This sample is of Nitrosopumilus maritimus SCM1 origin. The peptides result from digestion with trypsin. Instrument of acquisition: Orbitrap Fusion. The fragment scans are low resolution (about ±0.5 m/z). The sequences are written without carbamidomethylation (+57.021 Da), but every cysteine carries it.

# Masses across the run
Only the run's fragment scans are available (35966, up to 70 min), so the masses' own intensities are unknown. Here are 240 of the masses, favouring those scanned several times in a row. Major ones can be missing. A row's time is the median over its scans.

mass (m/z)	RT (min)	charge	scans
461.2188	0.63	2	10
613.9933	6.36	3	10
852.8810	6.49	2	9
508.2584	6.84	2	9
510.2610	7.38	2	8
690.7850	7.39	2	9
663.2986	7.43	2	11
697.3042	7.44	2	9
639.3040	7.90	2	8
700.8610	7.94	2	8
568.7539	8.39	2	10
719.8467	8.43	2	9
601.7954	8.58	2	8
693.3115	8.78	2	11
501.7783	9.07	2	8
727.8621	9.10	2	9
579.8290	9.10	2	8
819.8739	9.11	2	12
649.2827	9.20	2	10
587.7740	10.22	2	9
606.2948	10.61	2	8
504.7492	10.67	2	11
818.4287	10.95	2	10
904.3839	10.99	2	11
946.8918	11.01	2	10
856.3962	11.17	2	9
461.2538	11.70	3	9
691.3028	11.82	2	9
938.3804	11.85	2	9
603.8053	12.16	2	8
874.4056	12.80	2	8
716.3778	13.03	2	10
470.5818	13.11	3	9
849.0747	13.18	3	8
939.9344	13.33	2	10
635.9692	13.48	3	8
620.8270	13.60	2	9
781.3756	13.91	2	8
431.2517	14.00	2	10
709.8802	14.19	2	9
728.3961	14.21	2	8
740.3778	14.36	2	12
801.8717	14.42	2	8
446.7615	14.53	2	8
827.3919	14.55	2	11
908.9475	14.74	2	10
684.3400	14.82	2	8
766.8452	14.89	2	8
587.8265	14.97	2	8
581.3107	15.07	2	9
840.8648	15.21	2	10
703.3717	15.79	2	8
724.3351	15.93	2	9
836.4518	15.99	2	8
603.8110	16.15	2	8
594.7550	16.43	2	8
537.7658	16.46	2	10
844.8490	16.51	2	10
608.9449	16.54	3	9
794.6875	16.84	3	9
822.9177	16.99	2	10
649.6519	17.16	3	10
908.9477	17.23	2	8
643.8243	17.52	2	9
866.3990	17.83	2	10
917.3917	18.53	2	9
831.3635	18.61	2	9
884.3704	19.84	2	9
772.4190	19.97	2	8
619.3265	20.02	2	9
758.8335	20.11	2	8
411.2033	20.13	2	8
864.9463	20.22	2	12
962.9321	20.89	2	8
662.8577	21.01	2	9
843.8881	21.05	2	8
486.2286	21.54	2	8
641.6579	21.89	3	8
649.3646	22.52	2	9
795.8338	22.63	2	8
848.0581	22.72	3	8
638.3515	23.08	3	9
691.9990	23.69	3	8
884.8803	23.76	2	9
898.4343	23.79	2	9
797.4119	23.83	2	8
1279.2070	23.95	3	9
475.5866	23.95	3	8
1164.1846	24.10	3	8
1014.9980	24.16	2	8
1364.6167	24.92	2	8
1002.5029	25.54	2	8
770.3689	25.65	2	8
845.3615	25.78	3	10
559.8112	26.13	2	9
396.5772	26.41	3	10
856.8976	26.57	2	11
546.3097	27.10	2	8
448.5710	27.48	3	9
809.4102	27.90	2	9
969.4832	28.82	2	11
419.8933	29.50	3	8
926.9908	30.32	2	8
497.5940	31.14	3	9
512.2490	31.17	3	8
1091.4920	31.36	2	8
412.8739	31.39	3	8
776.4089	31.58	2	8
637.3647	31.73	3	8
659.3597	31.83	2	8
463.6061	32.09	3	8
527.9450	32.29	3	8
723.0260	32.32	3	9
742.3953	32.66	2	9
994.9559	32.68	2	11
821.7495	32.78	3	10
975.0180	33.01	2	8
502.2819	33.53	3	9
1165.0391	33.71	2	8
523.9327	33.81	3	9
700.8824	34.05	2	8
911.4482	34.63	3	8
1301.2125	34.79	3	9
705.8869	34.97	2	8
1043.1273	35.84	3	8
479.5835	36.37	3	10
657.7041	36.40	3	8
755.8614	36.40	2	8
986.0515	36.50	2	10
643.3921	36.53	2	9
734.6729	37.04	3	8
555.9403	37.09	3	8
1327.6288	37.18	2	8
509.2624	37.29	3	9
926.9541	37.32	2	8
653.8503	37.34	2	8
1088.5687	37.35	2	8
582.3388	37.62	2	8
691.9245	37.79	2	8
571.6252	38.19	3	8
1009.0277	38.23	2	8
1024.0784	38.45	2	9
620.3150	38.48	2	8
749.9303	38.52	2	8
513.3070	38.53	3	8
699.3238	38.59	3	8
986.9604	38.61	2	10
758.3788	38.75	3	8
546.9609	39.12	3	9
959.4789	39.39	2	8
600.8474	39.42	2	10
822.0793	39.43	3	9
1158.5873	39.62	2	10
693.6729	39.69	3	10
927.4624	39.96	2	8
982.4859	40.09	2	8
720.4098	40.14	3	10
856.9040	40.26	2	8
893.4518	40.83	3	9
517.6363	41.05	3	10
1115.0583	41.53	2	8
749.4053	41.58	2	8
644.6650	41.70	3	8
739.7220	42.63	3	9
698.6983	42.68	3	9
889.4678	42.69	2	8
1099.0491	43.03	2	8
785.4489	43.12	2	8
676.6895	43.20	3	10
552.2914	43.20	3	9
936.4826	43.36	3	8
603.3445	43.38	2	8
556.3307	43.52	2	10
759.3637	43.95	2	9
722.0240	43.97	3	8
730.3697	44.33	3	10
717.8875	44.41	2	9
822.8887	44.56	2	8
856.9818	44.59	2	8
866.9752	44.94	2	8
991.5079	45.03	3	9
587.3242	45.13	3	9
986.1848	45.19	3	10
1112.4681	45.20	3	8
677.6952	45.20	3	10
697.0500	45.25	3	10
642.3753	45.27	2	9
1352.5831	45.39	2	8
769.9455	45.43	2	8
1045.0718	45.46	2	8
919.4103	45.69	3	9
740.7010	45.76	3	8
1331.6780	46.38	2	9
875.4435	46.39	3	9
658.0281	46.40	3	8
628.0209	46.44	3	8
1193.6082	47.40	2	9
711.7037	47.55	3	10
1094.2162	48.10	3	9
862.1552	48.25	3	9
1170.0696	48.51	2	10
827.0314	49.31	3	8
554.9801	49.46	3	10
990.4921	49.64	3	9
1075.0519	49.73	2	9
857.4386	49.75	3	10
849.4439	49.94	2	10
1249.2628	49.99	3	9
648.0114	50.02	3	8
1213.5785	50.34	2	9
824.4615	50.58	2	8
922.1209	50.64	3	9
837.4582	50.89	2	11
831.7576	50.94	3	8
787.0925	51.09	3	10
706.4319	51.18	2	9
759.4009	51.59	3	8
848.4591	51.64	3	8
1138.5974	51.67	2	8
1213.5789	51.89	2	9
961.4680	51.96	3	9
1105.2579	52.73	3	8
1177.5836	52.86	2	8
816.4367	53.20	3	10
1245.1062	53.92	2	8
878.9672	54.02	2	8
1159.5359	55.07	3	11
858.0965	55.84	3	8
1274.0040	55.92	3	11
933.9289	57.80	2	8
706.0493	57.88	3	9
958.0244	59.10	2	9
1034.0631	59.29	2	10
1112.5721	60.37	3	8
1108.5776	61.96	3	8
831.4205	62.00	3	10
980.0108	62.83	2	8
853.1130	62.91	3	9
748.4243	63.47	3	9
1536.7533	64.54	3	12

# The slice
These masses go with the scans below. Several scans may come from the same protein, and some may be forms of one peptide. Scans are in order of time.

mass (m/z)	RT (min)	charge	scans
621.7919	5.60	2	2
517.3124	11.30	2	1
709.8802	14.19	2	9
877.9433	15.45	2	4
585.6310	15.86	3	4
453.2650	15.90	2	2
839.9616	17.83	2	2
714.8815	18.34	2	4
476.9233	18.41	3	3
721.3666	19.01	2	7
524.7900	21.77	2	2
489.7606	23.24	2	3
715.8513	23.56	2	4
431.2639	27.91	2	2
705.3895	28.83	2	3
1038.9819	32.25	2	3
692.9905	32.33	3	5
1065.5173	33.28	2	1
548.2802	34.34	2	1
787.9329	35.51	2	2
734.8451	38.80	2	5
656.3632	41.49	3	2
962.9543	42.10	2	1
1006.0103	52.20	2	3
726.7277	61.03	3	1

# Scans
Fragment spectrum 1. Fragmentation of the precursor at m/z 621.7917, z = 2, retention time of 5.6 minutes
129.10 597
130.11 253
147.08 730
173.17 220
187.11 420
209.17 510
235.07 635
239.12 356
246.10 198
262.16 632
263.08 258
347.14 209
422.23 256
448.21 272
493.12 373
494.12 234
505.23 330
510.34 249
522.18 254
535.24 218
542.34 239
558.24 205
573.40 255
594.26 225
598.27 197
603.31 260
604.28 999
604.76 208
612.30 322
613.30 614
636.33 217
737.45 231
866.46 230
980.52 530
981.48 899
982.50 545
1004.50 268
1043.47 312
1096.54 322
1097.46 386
Peptide: RYPQYSADDK
Confidence: 0.99
Peak annotations: 147.08 is y(1) | 262.16 is y(2) | 448.21 is y(4) | 535.24 is y(5) | 866.46 is b(7) | 981.48 is b(8) | 1096.54 is b(9) | 129.10 is a(1) | 612.30 is parent-H2O^2+ | 982.50 is b(8) M+1

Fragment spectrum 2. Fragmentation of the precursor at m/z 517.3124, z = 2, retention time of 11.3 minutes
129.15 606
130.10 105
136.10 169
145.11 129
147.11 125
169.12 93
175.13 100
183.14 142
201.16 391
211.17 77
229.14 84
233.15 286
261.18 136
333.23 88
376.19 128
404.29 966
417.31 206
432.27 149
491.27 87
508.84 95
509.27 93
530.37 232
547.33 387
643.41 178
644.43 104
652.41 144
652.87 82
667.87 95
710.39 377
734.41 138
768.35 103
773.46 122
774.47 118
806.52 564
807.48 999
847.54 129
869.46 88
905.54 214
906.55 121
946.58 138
Peptide: KVYLIGQGR
Confidence: 0.99
Peak annotations: 175.13 is y(1) | 417.31 is y(4) | 530.37 is y(5) | 643.41 is y(6) | 806.52 is y(7) | 905.54 is y(8) | 211.17 is b(2)-NH3 | 136.10 is immonium Y | 906.55 is y(8) M+1

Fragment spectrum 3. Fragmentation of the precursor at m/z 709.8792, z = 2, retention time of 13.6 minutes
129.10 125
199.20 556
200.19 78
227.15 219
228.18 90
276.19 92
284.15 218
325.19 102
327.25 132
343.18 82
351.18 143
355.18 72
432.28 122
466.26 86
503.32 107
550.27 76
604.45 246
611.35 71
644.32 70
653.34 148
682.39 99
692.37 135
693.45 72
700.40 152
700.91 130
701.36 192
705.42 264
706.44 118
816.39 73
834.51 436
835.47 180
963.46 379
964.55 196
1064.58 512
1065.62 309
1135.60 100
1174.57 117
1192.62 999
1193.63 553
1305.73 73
Peptide: ILGATEETTAGVTR
Confidence: 0.99
Peak annotations: 276.19 is y(2) | 432.28 is y(4) | 503.32 is y(5) | 604.45 is y(6) | 705.42 is y(7) | 834.51 is y(8) | 963.46 is y(9) | 1064.58 is y(10) | 1135.60 is y(11) | 1192.62 is y(12) | 1305.73 is y(13) | 653.34 is y(13)^2+ | 227.15 is b(2) | 284.15 is b(3) | 355.18 is b(4) | 816.39 is y(8)-H2O | 1174.57 is y(12)-H2O | 644.32 is y(13)-H2O^2+ | 199.20 is a(2) | 327.25 is a(4) | 700.91 is parent-H2O^2+ | 706.44 is y(7) M+1 | 835.47 is y(8) M+1 | 964.55 is y(9) M+1 | 1065.62 is y(10) M+1 | 1193.63 is y(12) M+1

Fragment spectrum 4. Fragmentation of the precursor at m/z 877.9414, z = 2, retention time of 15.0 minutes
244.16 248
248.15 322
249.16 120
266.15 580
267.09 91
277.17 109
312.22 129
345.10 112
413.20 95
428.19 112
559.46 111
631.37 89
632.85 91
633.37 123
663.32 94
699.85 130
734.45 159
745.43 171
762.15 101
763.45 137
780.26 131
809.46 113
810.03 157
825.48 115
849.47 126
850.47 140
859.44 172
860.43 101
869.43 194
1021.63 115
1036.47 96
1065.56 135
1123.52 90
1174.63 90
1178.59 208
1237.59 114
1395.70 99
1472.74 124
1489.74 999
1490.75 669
Peptide: HKPTILTDDGADMNVK
Confidence: 0.99
Peak annotations: 734.45 is y(7) | 849.47 is y(8) | 1065.56 is y(10) | 1178.59 is y(11) | 1489.74 is y(14) | 745.43 is y(14)^2+ | 809.46 is y(15)^2+ | 266.15 is b(2) | 1021.63 is b(9) | 632.85 is b(12)^2+ | 1395.70 is b(13) | 1472.74 is y(14)-NH3 | 248.15 is b(2)-H2O | 559.46 is b(5)-H2O | 1490.75 is y(14) M+1

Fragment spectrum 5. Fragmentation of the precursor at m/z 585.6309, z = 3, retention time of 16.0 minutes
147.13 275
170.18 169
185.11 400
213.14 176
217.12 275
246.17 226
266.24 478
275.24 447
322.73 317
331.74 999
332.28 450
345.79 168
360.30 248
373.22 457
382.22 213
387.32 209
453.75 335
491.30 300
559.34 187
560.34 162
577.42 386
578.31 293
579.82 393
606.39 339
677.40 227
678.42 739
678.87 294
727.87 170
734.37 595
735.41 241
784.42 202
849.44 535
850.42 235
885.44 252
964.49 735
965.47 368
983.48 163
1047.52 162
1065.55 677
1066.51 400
Same neutral mass as scan 4, at another charge. The peaks in common include scan 4's b(2), y(7), y(8) and y(10).
Peptide: HKPTILTDDGADMNVK
Confidence: 0.99
Peak annotations: 147.13 is y(1) | 246.17 is y(2) | 360.30 is y(3) | 491.30 is y(4) | 606.39 is y(5) | 677.40 is y(6) | 734.37 is y(7) | 849.44 is y(8) | 964.49 is y(9) | 1065.55 is y(10) | 266.24 is b(2) | 577.42 is b(5) | 345.79 is b(6)^2+ | 453.75 is b(8)^2+ | 1047.52 is y(10)-H2O | 559.34 is b(5)-H2O | 579.82 is parent-H2O^3+ | 735.41 is y(7) M+1 | 850.42 is y(8) M+1 | 965.47 is y(9) M+1 | 1066.51 is y(10) M+1

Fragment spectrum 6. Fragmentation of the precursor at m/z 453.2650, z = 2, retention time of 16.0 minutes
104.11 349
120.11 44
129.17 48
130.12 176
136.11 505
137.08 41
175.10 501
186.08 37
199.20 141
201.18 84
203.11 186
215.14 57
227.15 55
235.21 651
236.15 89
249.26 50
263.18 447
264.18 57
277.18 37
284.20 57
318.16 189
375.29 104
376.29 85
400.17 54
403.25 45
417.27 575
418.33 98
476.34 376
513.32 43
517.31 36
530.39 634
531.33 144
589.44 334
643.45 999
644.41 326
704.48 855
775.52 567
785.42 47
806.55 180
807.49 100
Against scan 2, the neutral mass is about 128.09 Da lighter. The peaks in common include that scan's y(1), y(4), y(5), y(6) and y(7).
Peptide: VYLIGQGR
Confidence: 0.99
Peak annotations: 175.10 is y(1) | 417.27 is y(4) | 530.39 is y(5) | 643.45 is y(6) | 806.55 is y(7) | 263.18 is b(2) | 376.29 is b(3) | 215.14 is y(2)-NH3 | 400.17 is y(4)-NH3 | 513.32 is y(5)-NH3 | 235.21 is a(2) | 136.11 is immonium Y | 418.33 is y(4) M+1 | 531.33 is y(5) M+1 | 644.41 is y(6) M+1 | 807.49 is y(7) M+1

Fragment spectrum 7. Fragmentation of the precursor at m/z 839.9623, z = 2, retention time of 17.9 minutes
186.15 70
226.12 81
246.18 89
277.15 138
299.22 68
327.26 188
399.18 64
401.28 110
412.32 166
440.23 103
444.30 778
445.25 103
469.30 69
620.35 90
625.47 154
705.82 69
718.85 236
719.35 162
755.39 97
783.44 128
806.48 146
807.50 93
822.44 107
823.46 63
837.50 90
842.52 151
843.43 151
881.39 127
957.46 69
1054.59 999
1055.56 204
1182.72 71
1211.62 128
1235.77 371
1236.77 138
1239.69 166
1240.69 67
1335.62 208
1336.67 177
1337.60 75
Peptide: IGVGIGKPDSPVDPTAR
Confidence: 0.99
Peak annotations: 246.18 is y(2) | 444.30 is y(4) | 755.39 is y(7) | 842.52 is y(8) | 957.46 is y(9) | 1054.59 is y(10) | 1182.72 is y(11) | 1239.69 is y(12) | 620.35 is y(12)^2+ | 705.82 is y(14)^2+ | 783.44 is y(16)^2+ | 327.26 is b(4) | 440.23 is b(5) | 625.47 is b(7) | 837.50 is b(9) | 1235.77 is b(13) | 299.22 is a(4) | 412.32 is a(5) | 469.30 is a(6) | 445.25 is y(4) M+1 | 1055.56 is y(10) M+1 | 1236.77 is b(13) M+1 | 1240.69 is y(12) M+1

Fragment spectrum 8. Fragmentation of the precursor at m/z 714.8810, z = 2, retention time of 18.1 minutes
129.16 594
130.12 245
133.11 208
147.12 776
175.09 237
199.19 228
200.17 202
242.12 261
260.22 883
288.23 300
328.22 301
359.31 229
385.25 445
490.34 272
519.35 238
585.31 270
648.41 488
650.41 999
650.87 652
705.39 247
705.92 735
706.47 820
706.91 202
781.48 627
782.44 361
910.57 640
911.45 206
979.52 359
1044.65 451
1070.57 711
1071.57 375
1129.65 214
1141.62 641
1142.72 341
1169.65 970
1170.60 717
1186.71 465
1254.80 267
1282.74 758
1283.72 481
Peptide: EVRPALDECVLK
Confidence: 0.99
Peak annotations: 147.12 is y(1) | 260.22 is y(2) | 359.31 is y(3) | 519.35 is y(4) | 648.41 is y(5) | 1044.65 is y(9) | 650.41 is y(11)^2+ | 385.25 is b(3) | 781.48 is b(7) | 910.57 is b(8) | 1070.57 is b(9) | 1169.65 is b(10) | 585.31 is b(10)^2+ | 1282.74 is b(11) | 129.16 is y(1)-H2O | 1254.80 is a(11) | 705.92 is parent-H2O^2+ | 782.44 is b(7) M+1 | 911.45 is b(8) M+1 | 1071.57 is b(9) M+1 | 1170.60 is b(10) M+1 | 1283.72 is b(11) M+1

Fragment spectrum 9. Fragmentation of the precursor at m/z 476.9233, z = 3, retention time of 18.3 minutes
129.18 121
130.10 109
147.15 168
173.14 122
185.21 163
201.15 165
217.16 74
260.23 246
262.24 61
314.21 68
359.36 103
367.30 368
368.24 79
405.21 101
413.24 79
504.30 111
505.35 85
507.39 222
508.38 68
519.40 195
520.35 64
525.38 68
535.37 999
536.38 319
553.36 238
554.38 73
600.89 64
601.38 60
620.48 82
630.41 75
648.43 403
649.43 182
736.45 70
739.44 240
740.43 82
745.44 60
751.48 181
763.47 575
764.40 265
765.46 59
Same neutral mass as scan 8, in a different charge state and at about the same time. The peaks in common include that scan's y(1), y(2), y(3), y(4) and y(5).
Peptide: EVRPALDECVLK
Confidence: 0.99
Peak annotations: 147.15 is y(1) | 260.23 is y(2) | 359.36 is y(3) | 519.40 is y(4) | 648.43 is y(5) | 763.47 is y(6) | 600.89 is y(10)^2+ | 553.36 is b(5) | 129.18 is y(1)-H2O | 630.41 is y(5)-H2O | 745.44 is y(6)-H2O | 367.30 is b(3)-H2O | 535.37 is b(5)-H2O | 201.15 is a(2) | 525.38 is a(5) | 520.35 is y(4) M+1 | 536.38 is b(5)-H2O M+1 | 554.38 is b(5) M+1 | 649.43 is y(5) M+1 | 764.40 is y(6) M+1

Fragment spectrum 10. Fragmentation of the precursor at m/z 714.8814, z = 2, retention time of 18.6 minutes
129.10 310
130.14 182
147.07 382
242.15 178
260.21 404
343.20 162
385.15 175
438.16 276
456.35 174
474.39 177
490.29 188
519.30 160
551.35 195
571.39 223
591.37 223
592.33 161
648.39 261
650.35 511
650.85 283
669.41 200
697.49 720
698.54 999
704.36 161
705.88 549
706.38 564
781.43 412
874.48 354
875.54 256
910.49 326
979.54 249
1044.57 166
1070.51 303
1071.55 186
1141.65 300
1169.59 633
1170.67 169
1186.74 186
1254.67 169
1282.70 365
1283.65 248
The same neutral mass as scan 9, in a different charge state and at about the same time. Recurring here: scan 9's y(1), y(2), y(4) and y(5).
Peptide: EVRPALDECVLK
Confidence: 0.99
Peak annotations: 147.07 is y(1) | 260.21 is y(2) | 519.30 is y(4) | 648.39 is y(5) | 474.39 is y(8)^2+ | 1044.57 is y(9) | 650.35 is y(11)^2+ | 385.15 is b(3) | 781.43 is b(7) | 910.49 is b(8) | 1070.51 is b(9) | 1169.59 is b(10) | 1282.70 is b(11) | 129.10 is y(1)-H2O | 242.15 is y(2)-H2O | 1254.67 is a(11) | 705.88 is parent-H2O^2+ | 1071.55 is b(9) M+1 | 1170.67 is b(10) M+1 | 1283.65 is b(11) M+1

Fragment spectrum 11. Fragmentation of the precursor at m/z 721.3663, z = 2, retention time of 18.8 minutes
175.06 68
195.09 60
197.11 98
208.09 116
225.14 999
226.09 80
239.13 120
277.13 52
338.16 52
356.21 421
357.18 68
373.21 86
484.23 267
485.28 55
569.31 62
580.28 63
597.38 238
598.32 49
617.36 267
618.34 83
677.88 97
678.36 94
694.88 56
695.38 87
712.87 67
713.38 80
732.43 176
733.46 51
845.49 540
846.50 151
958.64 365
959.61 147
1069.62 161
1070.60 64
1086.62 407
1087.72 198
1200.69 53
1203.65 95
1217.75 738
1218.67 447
Peptide: SHMQILDNTINR
Confidence: 0.99
Peak annotations: 175.06 is y(1) | 617.36 is y(5) | 732.43 is y(6) | 845.49 is y(7) | 958.64 is y(8) | 1086.62 is y(9) | 1217.75 is y(10) | 677.88 is y(11)^2+ | 225.14 is b(2) | 356.21 is b(3) | 484.23 is b(4) | 597.38 is b(5) | 1069.62 is y(9)-NH3 | 1200.69 is y(10)-NH3 | 208.09 is b(2)-NH3 | 338.16 is b(3)-H2O | 580.28 is b(5)-NH3 | 197.11 is a(2) | 569.31 is a(5) | 357.18 is b(3) M+1 | 598.32 is b(5) M+1 | 618.34 is y(5) M+1 | 733.46 is y(6) M+1 | 846.50 is y(7) M+1 | 959.61 is y(8) M+1 | 1070.60 is y(9)-NH3 M+1 | 1087.72 is y(9) M+1 | 1218.67 is y(10) M+1

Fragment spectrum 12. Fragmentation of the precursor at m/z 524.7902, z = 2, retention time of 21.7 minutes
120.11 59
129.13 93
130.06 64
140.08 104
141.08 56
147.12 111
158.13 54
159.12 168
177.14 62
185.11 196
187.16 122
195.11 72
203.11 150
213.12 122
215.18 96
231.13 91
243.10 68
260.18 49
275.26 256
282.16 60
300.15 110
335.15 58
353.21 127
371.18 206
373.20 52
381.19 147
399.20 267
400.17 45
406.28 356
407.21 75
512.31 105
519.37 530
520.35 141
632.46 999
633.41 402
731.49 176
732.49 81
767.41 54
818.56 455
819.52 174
Peptide: ETSVLLMGAK
Confidence: 0.99
Peak annotations: 147.12 is y(1) | 275.26 is y(3) | 406.28 is y(4) | 519.37 is y(5) | 260.18 is y(5)^2+ | 632.46 is y(6) | 731.49 is y(7) | 818.56 is y(8) | 231.13 is b(2) | 129.13 is y(1)-H2O | 213.12 is b(2)-H2O | 300.15 is b(3)-H2O | 399.20 is b(4)-H2O | 512.31 is b(5)-H2O | 203.11 is a(2) | 400.17 is b(4)-H2O M+1 | 407.21 is y(4) M+1 | 520.35 is y(5) M+1 | 633.41 is y(6) M+1 | 732.49 is y(7) M+1 | 819.52 is y(8) M+1

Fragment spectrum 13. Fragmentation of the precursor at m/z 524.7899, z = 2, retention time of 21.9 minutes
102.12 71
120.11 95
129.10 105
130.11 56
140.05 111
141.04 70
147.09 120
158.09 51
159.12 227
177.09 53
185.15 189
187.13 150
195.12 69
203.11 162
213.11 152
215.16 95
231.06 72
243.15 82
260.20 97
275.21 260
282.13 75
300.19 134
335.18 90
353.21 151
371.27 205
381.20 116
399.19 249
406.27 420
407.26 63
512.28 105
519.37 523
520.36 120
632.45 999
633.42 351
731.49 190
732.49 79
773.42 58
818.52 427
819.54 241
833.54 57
The same precursor as scan 12 and at about the same time. Shared peaks include that scan's y(1), y(3), y(4), y(5), y(5)^2+, y(6), y(7) and y(8).
Peptide: ETSVLLMGAK
Confidence: 0.99
Peak annotations: 147.09 is y(1) | 275.21 is y(3) | 406.27 is y(4) | 519.37 is y(5) | 260.20 is y(5)^2+ | 632.45 is y(6) | 731.49 is y(7) | 818.52 is y(8) | 231.06 is b(2) | 129.10 is y(1)-H2O | 213.11 is b(2)-H2O | 300.19 is b(3)-H2O | 399.19 is b(4)-H2O | 512.28 is b(5)-H2O | 102.12 is a(1) | 203.11 is a(2) | 407.26 is y(4) M+1 | 520.36 is y(5) M+1 | 633.42 is y(6) M+1 | 732.49 is y(7) M+1 | 819.54 is y(8) M+1

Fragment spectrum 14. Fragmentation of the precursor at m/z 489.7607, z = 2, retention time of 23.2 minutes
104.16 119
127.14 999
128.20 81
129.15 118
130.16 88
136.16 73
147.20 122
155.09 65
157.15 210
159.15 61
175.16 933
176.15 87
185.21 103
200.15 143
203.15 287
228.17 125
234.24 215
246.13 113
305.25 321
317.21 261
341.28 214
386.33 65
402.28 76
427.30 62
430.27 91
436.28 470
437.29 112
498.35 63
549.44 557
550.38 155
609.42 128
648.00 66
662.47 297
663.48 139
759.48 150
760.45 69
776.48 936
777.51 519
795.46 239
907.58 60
Peptide: AMNLLMASK
Confidence: 0.99
Peak annotations: 147.20 is y(1) | 234.24 is y(2) | 305.25 is y(3) | 436.28 is y(4) | 549.44 is y(5) | 662.47 is y(6) | 776.48 is y(7) | 907.58 is y(8) | 203.15 is b(2) | 317.21 is b(3) | 430.27 is b(4) | 129.15 is y(1)-H2O | 759.48 is y(7)-NH3 | 185.21 is b(2)-H2O | 175.16 is a(2) | 402.28 is a(4) | 104.16 is immonium M | 437.29 is y(4) M+1 | 550.38 is y(5) M+1 | 663.48 is y(6) M+1 | 760.45 is y(7)-NH3 M+1 | 777.51 is y(7) M+1

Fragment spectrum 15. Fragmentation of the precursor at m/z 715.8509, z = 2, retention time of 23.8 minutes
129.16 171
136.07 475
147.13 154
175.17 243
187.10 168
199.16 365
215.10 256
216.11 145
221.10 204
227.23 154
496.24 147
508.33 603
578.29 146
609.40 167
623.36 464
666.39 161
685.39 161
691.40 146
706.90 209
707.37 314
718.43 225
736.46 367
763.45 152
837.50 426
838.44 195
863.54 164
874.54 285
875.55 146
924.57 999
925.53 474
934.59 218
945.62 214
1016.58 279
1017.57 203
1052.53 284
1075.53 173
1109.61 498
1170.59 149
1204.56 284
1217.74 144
Peptide: YGTGQSTIDGYLR
Confidence: 0.99
Peak annotations: 175.17 is y(1) | 508.33 is y(4) | 623.36 is y(5) | 736.46 is y(6) | 837.50 is y(7) | 924.57 is y(8) | 1052.53 is y(9) | 1109.61 is y(10) | 221.10 is b(2) | 718.43 is y(6)-H2O | 706.90 is parent-H2O^2+ | 838.44 is y(7) M+1 | 925.53 is y(8) M+1

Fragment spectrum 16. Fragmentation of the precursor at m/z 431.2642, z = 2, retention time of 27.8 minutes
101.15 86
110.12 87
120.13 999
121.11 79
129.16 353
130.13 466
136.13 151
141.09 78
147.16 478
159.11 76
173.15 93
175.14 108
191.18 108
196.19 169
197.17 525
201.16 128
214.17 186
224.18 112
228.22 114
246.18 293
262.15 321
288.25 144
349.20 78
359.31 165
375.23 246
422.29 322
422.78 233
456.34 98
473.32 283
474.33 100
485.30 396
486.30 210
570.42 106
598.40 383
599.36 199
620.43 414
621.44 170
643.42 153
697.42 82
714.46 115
Peptide: QLFNLVK
Confidence: 0.99
Peak annotations: 147.16 is y(1) | 246.18 is y(2) | 359.31 is y(3) | 473.32 is y(4) | 620.43 is y(5) | 129.16 is y(1)-H2O | 130.13 is y(1)-NH3 | 228.22 is y(2)-H2O | 456.34 is y(4)-NH3 | 224.18 is b(2)-H2O | 485.30 is b(4)-H2O | 598.40 is b(5)-H2O | 697.42 is b(6)-H2O | 101.15 is a(1) | 214.17 is a(2) | 422.29 is parent-H2O^2+ | 120.13 is immonium F | 474.33 is y(4) M+1 | 621.44 is y(5) M+1

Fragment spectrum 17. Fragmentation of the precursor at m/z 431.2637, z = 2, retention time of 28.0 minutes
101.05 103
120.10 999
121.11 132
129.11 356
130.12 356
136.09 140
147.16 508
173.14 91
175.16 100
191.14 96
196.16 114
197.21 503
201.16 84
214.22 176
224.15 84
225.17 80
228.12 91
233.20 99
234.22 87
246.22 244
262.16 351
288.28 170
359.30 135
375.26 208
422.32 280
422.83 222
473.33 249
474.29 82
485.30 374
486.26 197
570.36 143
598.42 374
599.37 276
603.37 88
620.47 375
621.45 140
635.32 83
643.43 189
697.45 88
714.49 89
The same precursor as scan 16 and at about the same time. Recurring here: scan 16's y(1), y(2), y(3), y(4) and y(5).
Peptide: QLFNLVK
Confidence: 0.99
Peak annotations: 147.16 is y(1) | 246.22 is y(2) | 359.30 is y(3) | 473.33 is y(4) | 620.47 is y(5) | 129.11 is y(1)-H2O | 603.37 is y(5)-NH3 | 224.15 is b(2)-H2O | 485.30 is b(4)-H2O | 598.42 is b(5)-H2O | 697.45 is b(6)-H2O | 101.05 is a(1) | 214.22 is a(2) | 422.32 is parent-H2O^2+ | 120.10 is immonium F | 474.29 is y(4) M+1 | 621.45 is y(5) M+1

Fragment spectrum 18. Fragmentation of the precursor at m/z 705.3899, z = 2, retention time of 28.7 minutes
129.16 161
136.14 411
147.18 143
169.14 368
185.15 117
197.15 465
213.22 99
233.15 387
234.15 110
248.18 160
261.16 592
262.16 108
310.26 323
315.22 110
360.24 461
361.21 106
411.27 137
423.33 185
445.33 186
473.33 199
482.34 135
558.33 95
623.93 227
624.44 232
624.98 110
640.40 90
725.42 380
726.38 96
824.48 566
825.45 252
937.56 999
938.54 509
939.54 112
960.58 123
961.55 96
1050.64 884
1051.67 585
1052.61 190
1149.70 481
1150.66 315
Peptide: YPVILVNEAYTK
Confidence: 0.99
Peak annotations: 147.18 is y(1) | 248.18 is y(2) | 411.27 is y(3) | 482.34 is y(4) | 725.42 is y(6) | 824.48 is y(7) | 937.56 is y(8) | 1050.64 is y(9) | 1149.70 is y(10) | 623.93 is y(11)^2+ | 261.16 is b(2) | 360.24 is b(3) | 473.33 is b(4) | 129.16 is y(1)-H2O | 233.15 is a(2) | 445.33 is a(4) | 558.33 is a(5) | 361.21 is b(3) M+1 | 726.38 is y(6) M+1 | 825.45 is y(7) M+1 | 938.54 is y(8) M+1 | 1051.67 is y(9) M+1 | 1150.66 is y(10) M+1

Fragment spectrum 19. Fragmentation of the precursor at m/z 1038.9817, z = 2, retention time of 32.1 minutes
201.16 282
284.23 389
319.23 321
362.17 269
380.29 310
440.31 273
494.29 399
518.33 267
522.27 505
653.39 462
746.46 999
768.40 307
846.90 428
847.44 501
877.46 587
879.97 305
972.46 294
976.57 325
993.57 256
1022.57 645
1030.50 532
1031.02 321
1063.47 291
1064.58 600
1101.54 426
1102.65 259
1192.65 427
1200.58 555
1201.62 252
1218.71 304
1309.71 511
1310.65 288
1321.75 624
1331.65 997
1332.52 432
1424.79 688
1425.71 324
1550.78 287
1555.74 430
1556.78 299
Peptide: ALEAHMDGFEVMPMAQATK
Confidence: 0.99
Peak annotations: 319.23 is y(3) | 518.33 is y(5) | 746.46 is y(7) | 877.46 is y(8) | 976.57 is y(9) | 1309.71 is y(12) | 1424.79 is y(13) | 1555.74 is y(14) | 846.90 is y(15)^2+ | 522.27 is b(5) | 653.39 is b(6) | 768.40 is b(7) | 972.46 is b(9) | 1101.54 is b(10) | 1200.58 is b(11) | 1331.65 is b(12) | 879.97 is b(16)^2+ | 494.29 is a(5) | 1102.65 is b(10) M+1 | 1201.62 is b(11) M+1 | 1310.65 is y(12) M+1 | 1332.52 is b(12) M+1 | 1425.71 is y(13) M+1 | 1556.78 is y(14) M+1

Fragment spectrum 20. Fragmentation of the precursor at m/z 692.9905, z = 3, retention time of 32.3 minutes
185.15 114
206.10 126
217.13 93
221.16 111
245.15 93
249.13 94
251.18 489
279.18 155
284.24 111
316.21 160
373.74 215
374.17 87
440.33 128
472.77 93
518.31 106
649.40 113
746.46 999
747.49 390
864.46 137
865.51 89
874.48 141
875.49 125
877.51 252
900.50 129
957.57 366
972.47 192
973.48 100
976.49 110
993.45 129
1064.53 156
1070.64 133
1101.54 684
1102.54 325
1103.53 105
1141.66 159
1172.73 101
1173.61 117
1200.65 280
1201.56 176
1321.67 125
The same neutral mass as scan 19, at another charge and at about the same time. Shared peaks include that scan's b(9), b(10), b(11), y(5), y(7), y(8) and y(9).
Peptide: ALEAHMDGFEVMPMAQATK
Confidence: 0.90
Peak annotations: 518.31 is y(5) | 649.40 is y(6) | 746.46 is y(7) | 373.74 is y(7)^2+ | 877.51 is y(8) | 976.49 is y(9) | 185.15 is b(2) | 972.47 is b(9) | 1101.54 is b(10) | 1200.65 is b(11) | 747.49 is y(7) M+1 | 973.48 is b(9) M+1 | 1102.54 is b(10) M+1 | 1201.56 is b(11) M+1

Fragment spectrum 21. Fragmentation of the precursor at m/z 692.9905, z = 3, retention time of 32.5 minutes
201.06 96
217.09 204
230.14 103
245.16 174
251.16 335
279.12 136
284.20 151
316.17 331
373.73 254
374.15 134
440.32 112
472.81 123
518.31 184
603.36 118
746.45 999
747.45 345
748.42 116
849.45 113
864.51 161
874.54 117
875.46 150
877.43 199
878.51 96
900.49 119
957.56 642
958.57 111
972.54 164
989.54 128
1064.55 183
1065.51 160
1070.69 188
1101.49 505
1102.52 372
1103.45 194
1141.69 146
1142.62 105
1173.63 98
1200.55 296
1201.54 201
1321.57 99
Same precursor as scan 20 and at about the same time. Shared peaks include that scan's b(9), b(10), b(11), y(5), y(7), y(7)^2+ and y(8).
Peptide: ALEAHMDGFEVMPMAQATK
Confidence: 0.90
Peak annotations: 518.31 is y(5) | 746.45 is y(7) | 373.73 is y(7)^2+ | 877.43 is y(8) | 972.54 is b(9) | 1101.49 is b(10) | 1200.55 is b(11) | 230.14 is y(2)-H2O | 747.45 is y(7) M+1 | 878.51 is y(8) M+1 | 1102.52 is b(10) M+1 | 1201.54 is b(11) M+1

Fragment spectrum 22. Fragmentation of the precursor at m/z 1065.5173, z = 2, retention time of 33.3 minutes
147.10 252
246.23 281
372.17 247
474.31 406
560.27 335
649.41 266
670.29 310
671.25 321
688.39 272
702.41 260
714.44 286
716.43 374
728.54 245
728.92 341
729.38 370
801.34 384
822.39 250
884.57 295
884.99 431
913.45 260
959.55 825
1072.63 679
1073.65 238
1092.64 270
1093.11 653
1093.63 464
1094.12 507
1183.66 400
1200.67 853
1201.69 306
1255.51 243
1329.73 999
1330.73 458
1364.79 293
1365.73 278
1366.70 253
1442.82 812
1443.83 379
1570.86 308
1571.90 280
Peptide: NSDNEQLEQINEEIEVVK
Confidence: 0.99
Peak annotations: 147.10 is y(1) | 246.23 is y(2) | 474.31 is y(4) | 716.43 is y(6) | 959.55 is y(8) | 1072.63 is y(9) | 1200.67 is y(10) | 1329.73 is y(11) | 1442.82 is y(12) | 1570.86 is y(13) | 560.27 is b(5) | 688.39 is b(6) | 801.34 is b(7) | 1183.66 is y(10)-NH3 | 670.29 is b(6)-H2O | 671.25 is b(6)-NH3 | 913.45 is b(8)-NH3 | 1073.65 is y(9) M+1 | 1201.69 is y(10) M+1 | 1330.73 is y(11) M+1 | 1443.83 is y(12) M+1 | 1571.90 is y(13) M+1

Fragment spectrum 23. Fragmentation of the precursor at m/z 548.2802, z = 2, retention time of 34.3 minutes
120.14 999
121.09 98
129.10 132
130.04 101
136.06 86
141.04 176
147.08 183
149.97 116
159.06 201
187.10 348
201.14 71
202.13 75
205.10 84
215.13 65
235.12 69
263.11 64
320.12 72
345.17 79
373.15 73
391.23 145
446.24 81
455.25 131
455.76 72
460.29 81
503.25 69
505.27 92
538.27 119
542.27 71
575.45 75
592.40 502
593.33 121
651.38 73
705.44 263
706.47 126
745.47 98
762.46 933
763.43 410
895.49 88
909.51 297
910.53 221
Peptide: ADFGLSNMLK
Confidence: 0.99
Peak annotations: 147.08 is y(1) | 505.27 is y(4) | 592.40 is y(5) | 705.44 is y(6) | 762.46 is y(7) | 909.51 is y(8) | 455.25 is y(8)^2+ | 187.10 is b(2) | 129.10 is y(1)-H2O | 575.45 is y(5)-NH3 | 745.47 is y(7)-NH3 | 446.24 is y(8)-H2O^2+ | 373.15 is b(4)-H2O | 159.06 is a(2) | 391.23 is b(4) or y(3) | 120.14 is immonium F | 593.33 is y(5) M+1 | 706.47 is y(6) M+1 | 763.43 is y(7) M+1 | 910.53 is y(8) M+1

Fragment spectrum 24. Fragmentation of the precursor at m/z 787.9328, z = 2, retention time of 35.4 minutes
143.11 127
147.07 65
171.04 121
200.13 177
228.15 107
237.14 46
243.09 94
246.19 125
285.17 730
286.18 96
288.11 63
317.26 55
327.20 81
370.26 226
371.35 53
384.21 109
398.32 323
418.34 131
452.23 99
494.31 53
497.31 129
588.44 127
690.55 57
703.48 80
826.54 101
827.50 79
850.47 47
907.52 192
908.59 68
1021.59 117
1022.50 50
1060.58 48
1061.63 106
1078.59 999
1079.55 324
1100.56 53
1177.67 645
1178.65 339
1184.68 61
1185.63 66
Peptide: GINIVGNGFDGITAVK
Confidence: 0.99
Peak annotations: 147.07 is y(1) | 246.19 is y(2) | 317.26 is y(3) | 418.34 is y(4) | 588.44 is y(6) | 703.48 is y(7) | 850.47 is y(8) | 907.52 is y(9) | 1021.59 is y(10) | 1078.59 is y(11) | 1177.67 is y(12) | 171.04 is b(2) | 285.17 is b(3) | 398.32 is b(4) | 497.31 is b(5) | 228.15 is y(2)-H2O | 1060.58 is y(11)-H2O | 1061.63 is y(11)-NH3 | 143.11 is a(2) | 370.26 is a(4) | 908.59 is y(9) M+1 | 1022.50 is y(10) M+1 | 1079.55 is y(11) M+1 | 1178.65 is y(12) M+1

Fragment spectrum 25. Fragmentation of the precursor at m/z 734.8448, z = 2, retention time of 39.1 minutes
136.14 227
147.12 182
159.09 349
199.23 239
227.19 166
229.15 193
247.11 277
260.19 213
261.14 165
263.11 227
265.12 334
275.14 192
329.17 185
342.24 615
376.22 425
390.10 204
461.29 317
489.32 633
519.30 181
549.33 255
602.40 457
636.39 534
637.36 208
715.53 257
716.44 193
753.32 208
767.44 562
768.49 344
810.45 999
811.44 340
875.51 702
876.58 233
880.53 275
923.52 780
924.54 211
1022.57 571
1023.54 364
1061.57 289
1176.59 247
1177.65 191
Peptide: EYDWCIDQVLK
Confidence: 0.99
Peak annotations: 147.12 is y(1) | 260.19 is y(2) | 602.40 is y(5) | 715.53 is y(6) | 875.51 is y(7) | 1061.57 is y(8) | 1176.59 is y(9) | 342.24 is y(3)-NH3 | 275.14 is b(2)-H2O | 390.10 is b(3)-H2O | 265.12 is a(2) | 136.14 is immonium Y | 159.09 is immonium W | 876.58 is y(7) M+1 | 1177.65 is y(9) M+1

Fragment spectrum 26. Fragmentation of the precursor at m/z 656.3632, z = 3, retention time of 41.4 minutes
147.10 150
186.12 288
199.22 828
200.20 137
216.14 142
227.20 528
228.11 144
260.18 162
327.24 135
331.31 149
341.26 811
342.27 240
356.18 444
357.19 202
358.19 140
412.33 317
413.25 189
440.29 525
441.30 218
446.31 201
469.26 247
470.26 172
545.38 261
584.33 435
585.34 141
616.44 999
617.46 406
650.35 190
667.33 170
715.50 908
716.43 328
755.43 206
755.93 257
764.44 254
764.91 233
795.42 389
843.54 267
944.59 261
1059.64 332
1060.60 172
Peptide: IINVPEEIDTQVAVDALK
Confidence: 0.99
Peak annotations: 147.10 is y(1) | 260.18 is y(2) | 331.31 is y(3) | 446.31 is y(4) | 545.38 is y(5) | 616.44 is y(6) | 715.50 is y(7) | 843.54 is y(8) | 944.59 is y(9) | 1059.64 is y(10) | 764.44 is y(14)^2+ | 227.20 is b(2) | 341.26 is b(3) | 440.29 is b(4) | 795.42 is b(7) | 755.43 is y(14)-H2O^2+ | 667.33 is b(12)-H2O^2+ | 199.22 is a(2) | 412.33 is a(4) | 441.30 is b(4) M+1 | 617.46 is y(6) M+1 | 716.43 is y(7) M+1 | 1060.60 is y(10) M+1

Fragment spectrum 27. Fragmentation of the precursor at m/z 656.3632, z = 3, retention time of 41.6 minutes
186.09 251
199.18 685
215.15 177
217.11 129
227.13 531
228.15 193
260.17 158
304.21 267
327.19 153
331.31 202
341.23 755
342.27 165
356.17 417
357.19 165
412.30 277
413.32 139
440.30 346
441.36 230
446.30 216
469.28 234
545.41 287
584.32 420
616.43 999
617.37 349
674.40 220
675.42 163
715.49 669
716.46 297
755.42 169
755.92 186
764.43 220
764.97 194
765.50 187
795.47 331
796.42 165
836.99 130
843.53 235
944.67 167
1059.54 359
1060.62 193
Same precursor as scan 26 and at about the same time. The peaks in common include scan 26's y(4), y(5), y(6), y(7), y(8), y(9), y(10) and y(14)^2+.
Peptide: IINVPEEIDTQVAVDALK
Confidence: 0.99
Peak annotations: 260.17 is y(2) | 331.31 is y(3) | 446.30 is y(4) | 545.41 is y(5) | 616.43 is y(6) | 715.49 is y(7) | 843.53 is y(8) | 944.67 is y(9) | 1059.54 is y(10) | 764.43 is y(14)^2+ | 227.13 is b(2) | 341.23 is b(3) | 440.30 is b(4) | 795.47 is b(7) | 755.42 is y(14)-H2O^2+ | 199.18 is a(2) | 412.30 is a(4) | 617.37 is y(6) M+1 | 716.46 is y(7) M+1 | 796.42 is b(7) M+1 | 1060.62 is y(10) M+1

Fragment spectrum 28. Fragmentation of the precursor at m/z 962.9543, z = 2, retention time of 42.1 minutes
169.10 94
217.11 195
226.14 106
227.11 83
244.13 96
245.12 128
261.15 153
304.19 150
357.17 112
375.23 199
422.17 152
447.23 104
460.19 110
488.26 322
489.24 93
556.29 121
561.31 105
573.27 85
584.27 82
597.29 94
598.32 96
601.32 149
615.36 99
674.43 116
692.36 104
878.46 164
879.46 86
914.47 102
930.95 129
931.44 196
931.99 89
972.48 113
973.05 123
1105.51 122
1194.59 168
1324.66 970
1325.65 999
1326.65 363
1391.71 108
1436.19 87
Peptide: IMENLPSDFWMNSVGGK
Confidence: 0.99
Peak annotations: 261.15 is y(3) | 447.23 is y(5) | 561.31 is y(6) | 692.36 is y(7) | 878.46 is y(8) | 1324.66 is y(12) | 245.12 is b(2) | 488.26 is b(4) | 601.32 is b(5) | 244.13 is y(3)-NH3 | 674.43 is y(7)-H2O | 357.17 is b(3)-NH3 | 584.27 is b(5)-NH3 | 217.11 is a(2) | 460.19 is a(4) | 573.27 is a(5) | 489.24 is b(4) M+1 | 879.46 is y(8) M+1 | 1325.65 is y(12) M+1

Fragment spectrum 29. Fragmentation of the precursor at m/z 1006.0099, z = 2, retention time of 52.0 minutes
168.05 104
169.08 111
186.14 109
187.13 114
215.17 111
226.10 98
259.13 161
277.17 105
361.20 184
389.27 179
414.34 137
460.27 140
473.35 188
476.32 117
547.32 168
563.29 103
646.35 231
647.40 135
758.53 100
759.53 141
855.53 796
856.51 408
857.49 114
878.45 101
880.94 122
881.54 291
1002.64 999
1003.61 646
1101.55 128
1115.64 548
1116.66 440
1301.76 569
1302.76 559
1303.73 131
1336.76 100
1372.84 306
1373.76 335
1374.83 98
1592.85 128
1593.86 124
Peptide: YSPAGYAWIFPLGDNIAR
Confidence: 0.99
Peak annotations: 473.35 is y(4) | 758.53 is y(7) | 855.53 is y(8) | 1002.64 is y(9) | 1115.64 is y(10) | 1301.76 is y(11) | 1372.84 is y(12) | 1592.85 is y(14) | 880.94 is y(16)^2+ | 476.32 is b(5) | 759.53 is y(13)-H2O^2+ | 878.45 is b(8)-H2O | 856.51 is y(8) M+1 | 1003.61 is y(9) M+1 | 1116.66 is y(10) M+1 | 1302.76 is y(11) M+1 | 1593.86 is y(14) M+1

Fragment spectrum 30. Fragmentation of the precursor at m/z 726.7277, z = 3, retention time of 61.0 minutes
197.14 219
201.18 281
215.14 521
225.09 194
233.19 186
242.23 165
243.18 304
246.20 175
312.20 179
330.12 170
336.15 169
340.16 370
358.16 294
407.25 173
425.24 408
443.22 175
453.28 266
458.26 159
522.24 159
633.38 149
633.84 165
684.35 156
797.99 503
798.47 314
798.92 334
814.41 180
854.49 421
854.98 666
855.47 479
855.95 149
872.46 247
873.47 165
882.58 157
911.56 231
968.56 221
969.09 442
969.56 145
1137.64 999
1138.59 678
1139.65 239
Peptide: ELDIISELKPEEFLDFIK
Confidence: 0.99
Peak annotations: 407.25 is y(3) | 522.24 is y(4) | 911.56 is y(7) | 1137.64 is y(9) | 633.84 is y(10)^2+ | 797.99 is y(13)^2+ | 854.49 is y(14)^2+ | 968.56 is y(16)^2+ | 243.18 is b(2) | 358.16 is b(3) | 242.23 is y(2)-H2O | 225.09 is b(2)-H2O | 340.16 is b(3)-H2O | 453.28 is b(4)-H2O | 215.14 is a(2) | 330.12 is a(3) | 1138.59 is y(9) M+1

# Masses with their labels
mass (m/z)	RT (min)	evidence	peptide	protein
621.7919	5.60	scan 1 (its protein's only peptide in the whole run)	RYPQYSADDK	Uncharacterized protein (A9A474) (rests on one peptide)
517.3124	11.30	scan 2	KVYLIGQGR	Adenosylhomocysteinase (A9A2E9)
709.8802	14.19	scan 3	ILGATEETTAGVTR	Adenosylhomocysteinase (A9A2E9)
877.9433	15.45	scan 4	HKPTILTDDGADMNVK	Adenosylhomocysteinase (A9A2E9)
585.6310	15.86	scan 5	HKPTILTDDGADMNVK	Adenosylhomocysteinase (A9A2E9)
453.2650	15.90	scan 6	VYLIGQGR	Adenosylhomocysteinase (A9A2E9)
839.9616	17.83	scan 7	IGVGIGKPDSPVDPTAR	Geranylgeranyl reductase (A9A398)
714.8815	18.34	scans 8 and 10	EVRPALDECVLK	Adenosylhomocysteinase (A9A2E9)
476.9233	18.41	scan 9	EVRPALDECVLK	Adenosylhomocysteinase (A9A2E9)
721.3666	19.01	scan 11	SHMQILDNTINR	Adenosylhomocysteinase (A9A2E9)
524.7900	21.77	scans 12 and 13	ETSVLLMGAK	Adenosylhomocysteinase (A9A2E9)
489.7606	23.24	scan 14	AMNLLMASK	Adenosylhomocysteinase (A9A2E9)
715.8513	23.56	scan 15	YGTGQSTIDGYLR	Adenosylhomocysteinase (A9A2E9)
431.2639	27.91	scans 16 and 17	QLFNLVK	Geranylgeranyl reductase (A9A398)
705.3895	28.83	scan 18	YPVILVNEAYTK	Adenosylhomocysteinase (A9A2E9)
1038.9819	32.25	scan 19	ALEAHMDGFEVMPMAQATK	Adenosylhomocysteinase (A9A2E9)
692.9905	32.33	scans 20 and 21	ALEAHMDGFEVMPMAQATK	Adenosylhomocysteinase (A9A2E9)
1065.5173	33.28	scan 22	NSDNEQLEQINEEIEVVK	Uncharacterized protein (A9A2T0)
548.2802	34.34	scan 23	ADFGLSNMLK	Geranylgeranyl reductase (A9A398)
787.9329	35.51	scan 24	GINIVGNGFDGITAVK	Response regulator receiver protein (A9A637)
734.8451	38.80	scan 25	EYDWCIDQVLK	Adenosylhomocysteinase (A9A2E9)
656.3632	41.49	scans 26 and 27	IINVPEEIDTQVAVDALK	Adenosylhomocysteinase (A9A2E9)
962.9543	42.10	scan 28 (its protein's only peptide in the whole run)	IMENLPSDFWMNSVGGK	Uncharacterized protein (A9A4A6) (rests on one peptide)
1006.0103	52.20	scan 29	YSPAGYAWIFPLGDNIAR	Geranylgeranyl reductase (A9A398)
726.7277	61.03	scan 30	ELDIISELKPEEFLDFIK	Geranylgeranyl reductase (A9A398)

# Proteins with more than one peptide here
- Scans 2, 3, 4, 5, 6, 8, 9, 10, 11, 12, 13, 14, 15, 18, 19, 20, 21, 25, 26 and 27: 13 peptides of Adenosylhomocysteinase (Nmar_0964, A9A2E9). These scans cover residues 23-34, 55-64, 105-131, 143-156, 168-179, 186-207, 242-260, 313-324, 328-336 and 376-393 of its 413 residues.
- Scans 7, 16, 17, 23, 29 and 30: 5 peptides of Geranylgeranyl reductase (Nmar_0631, A9A398). These scans cover residues 196-230, 354-381 and 393-399 of its 402 residues.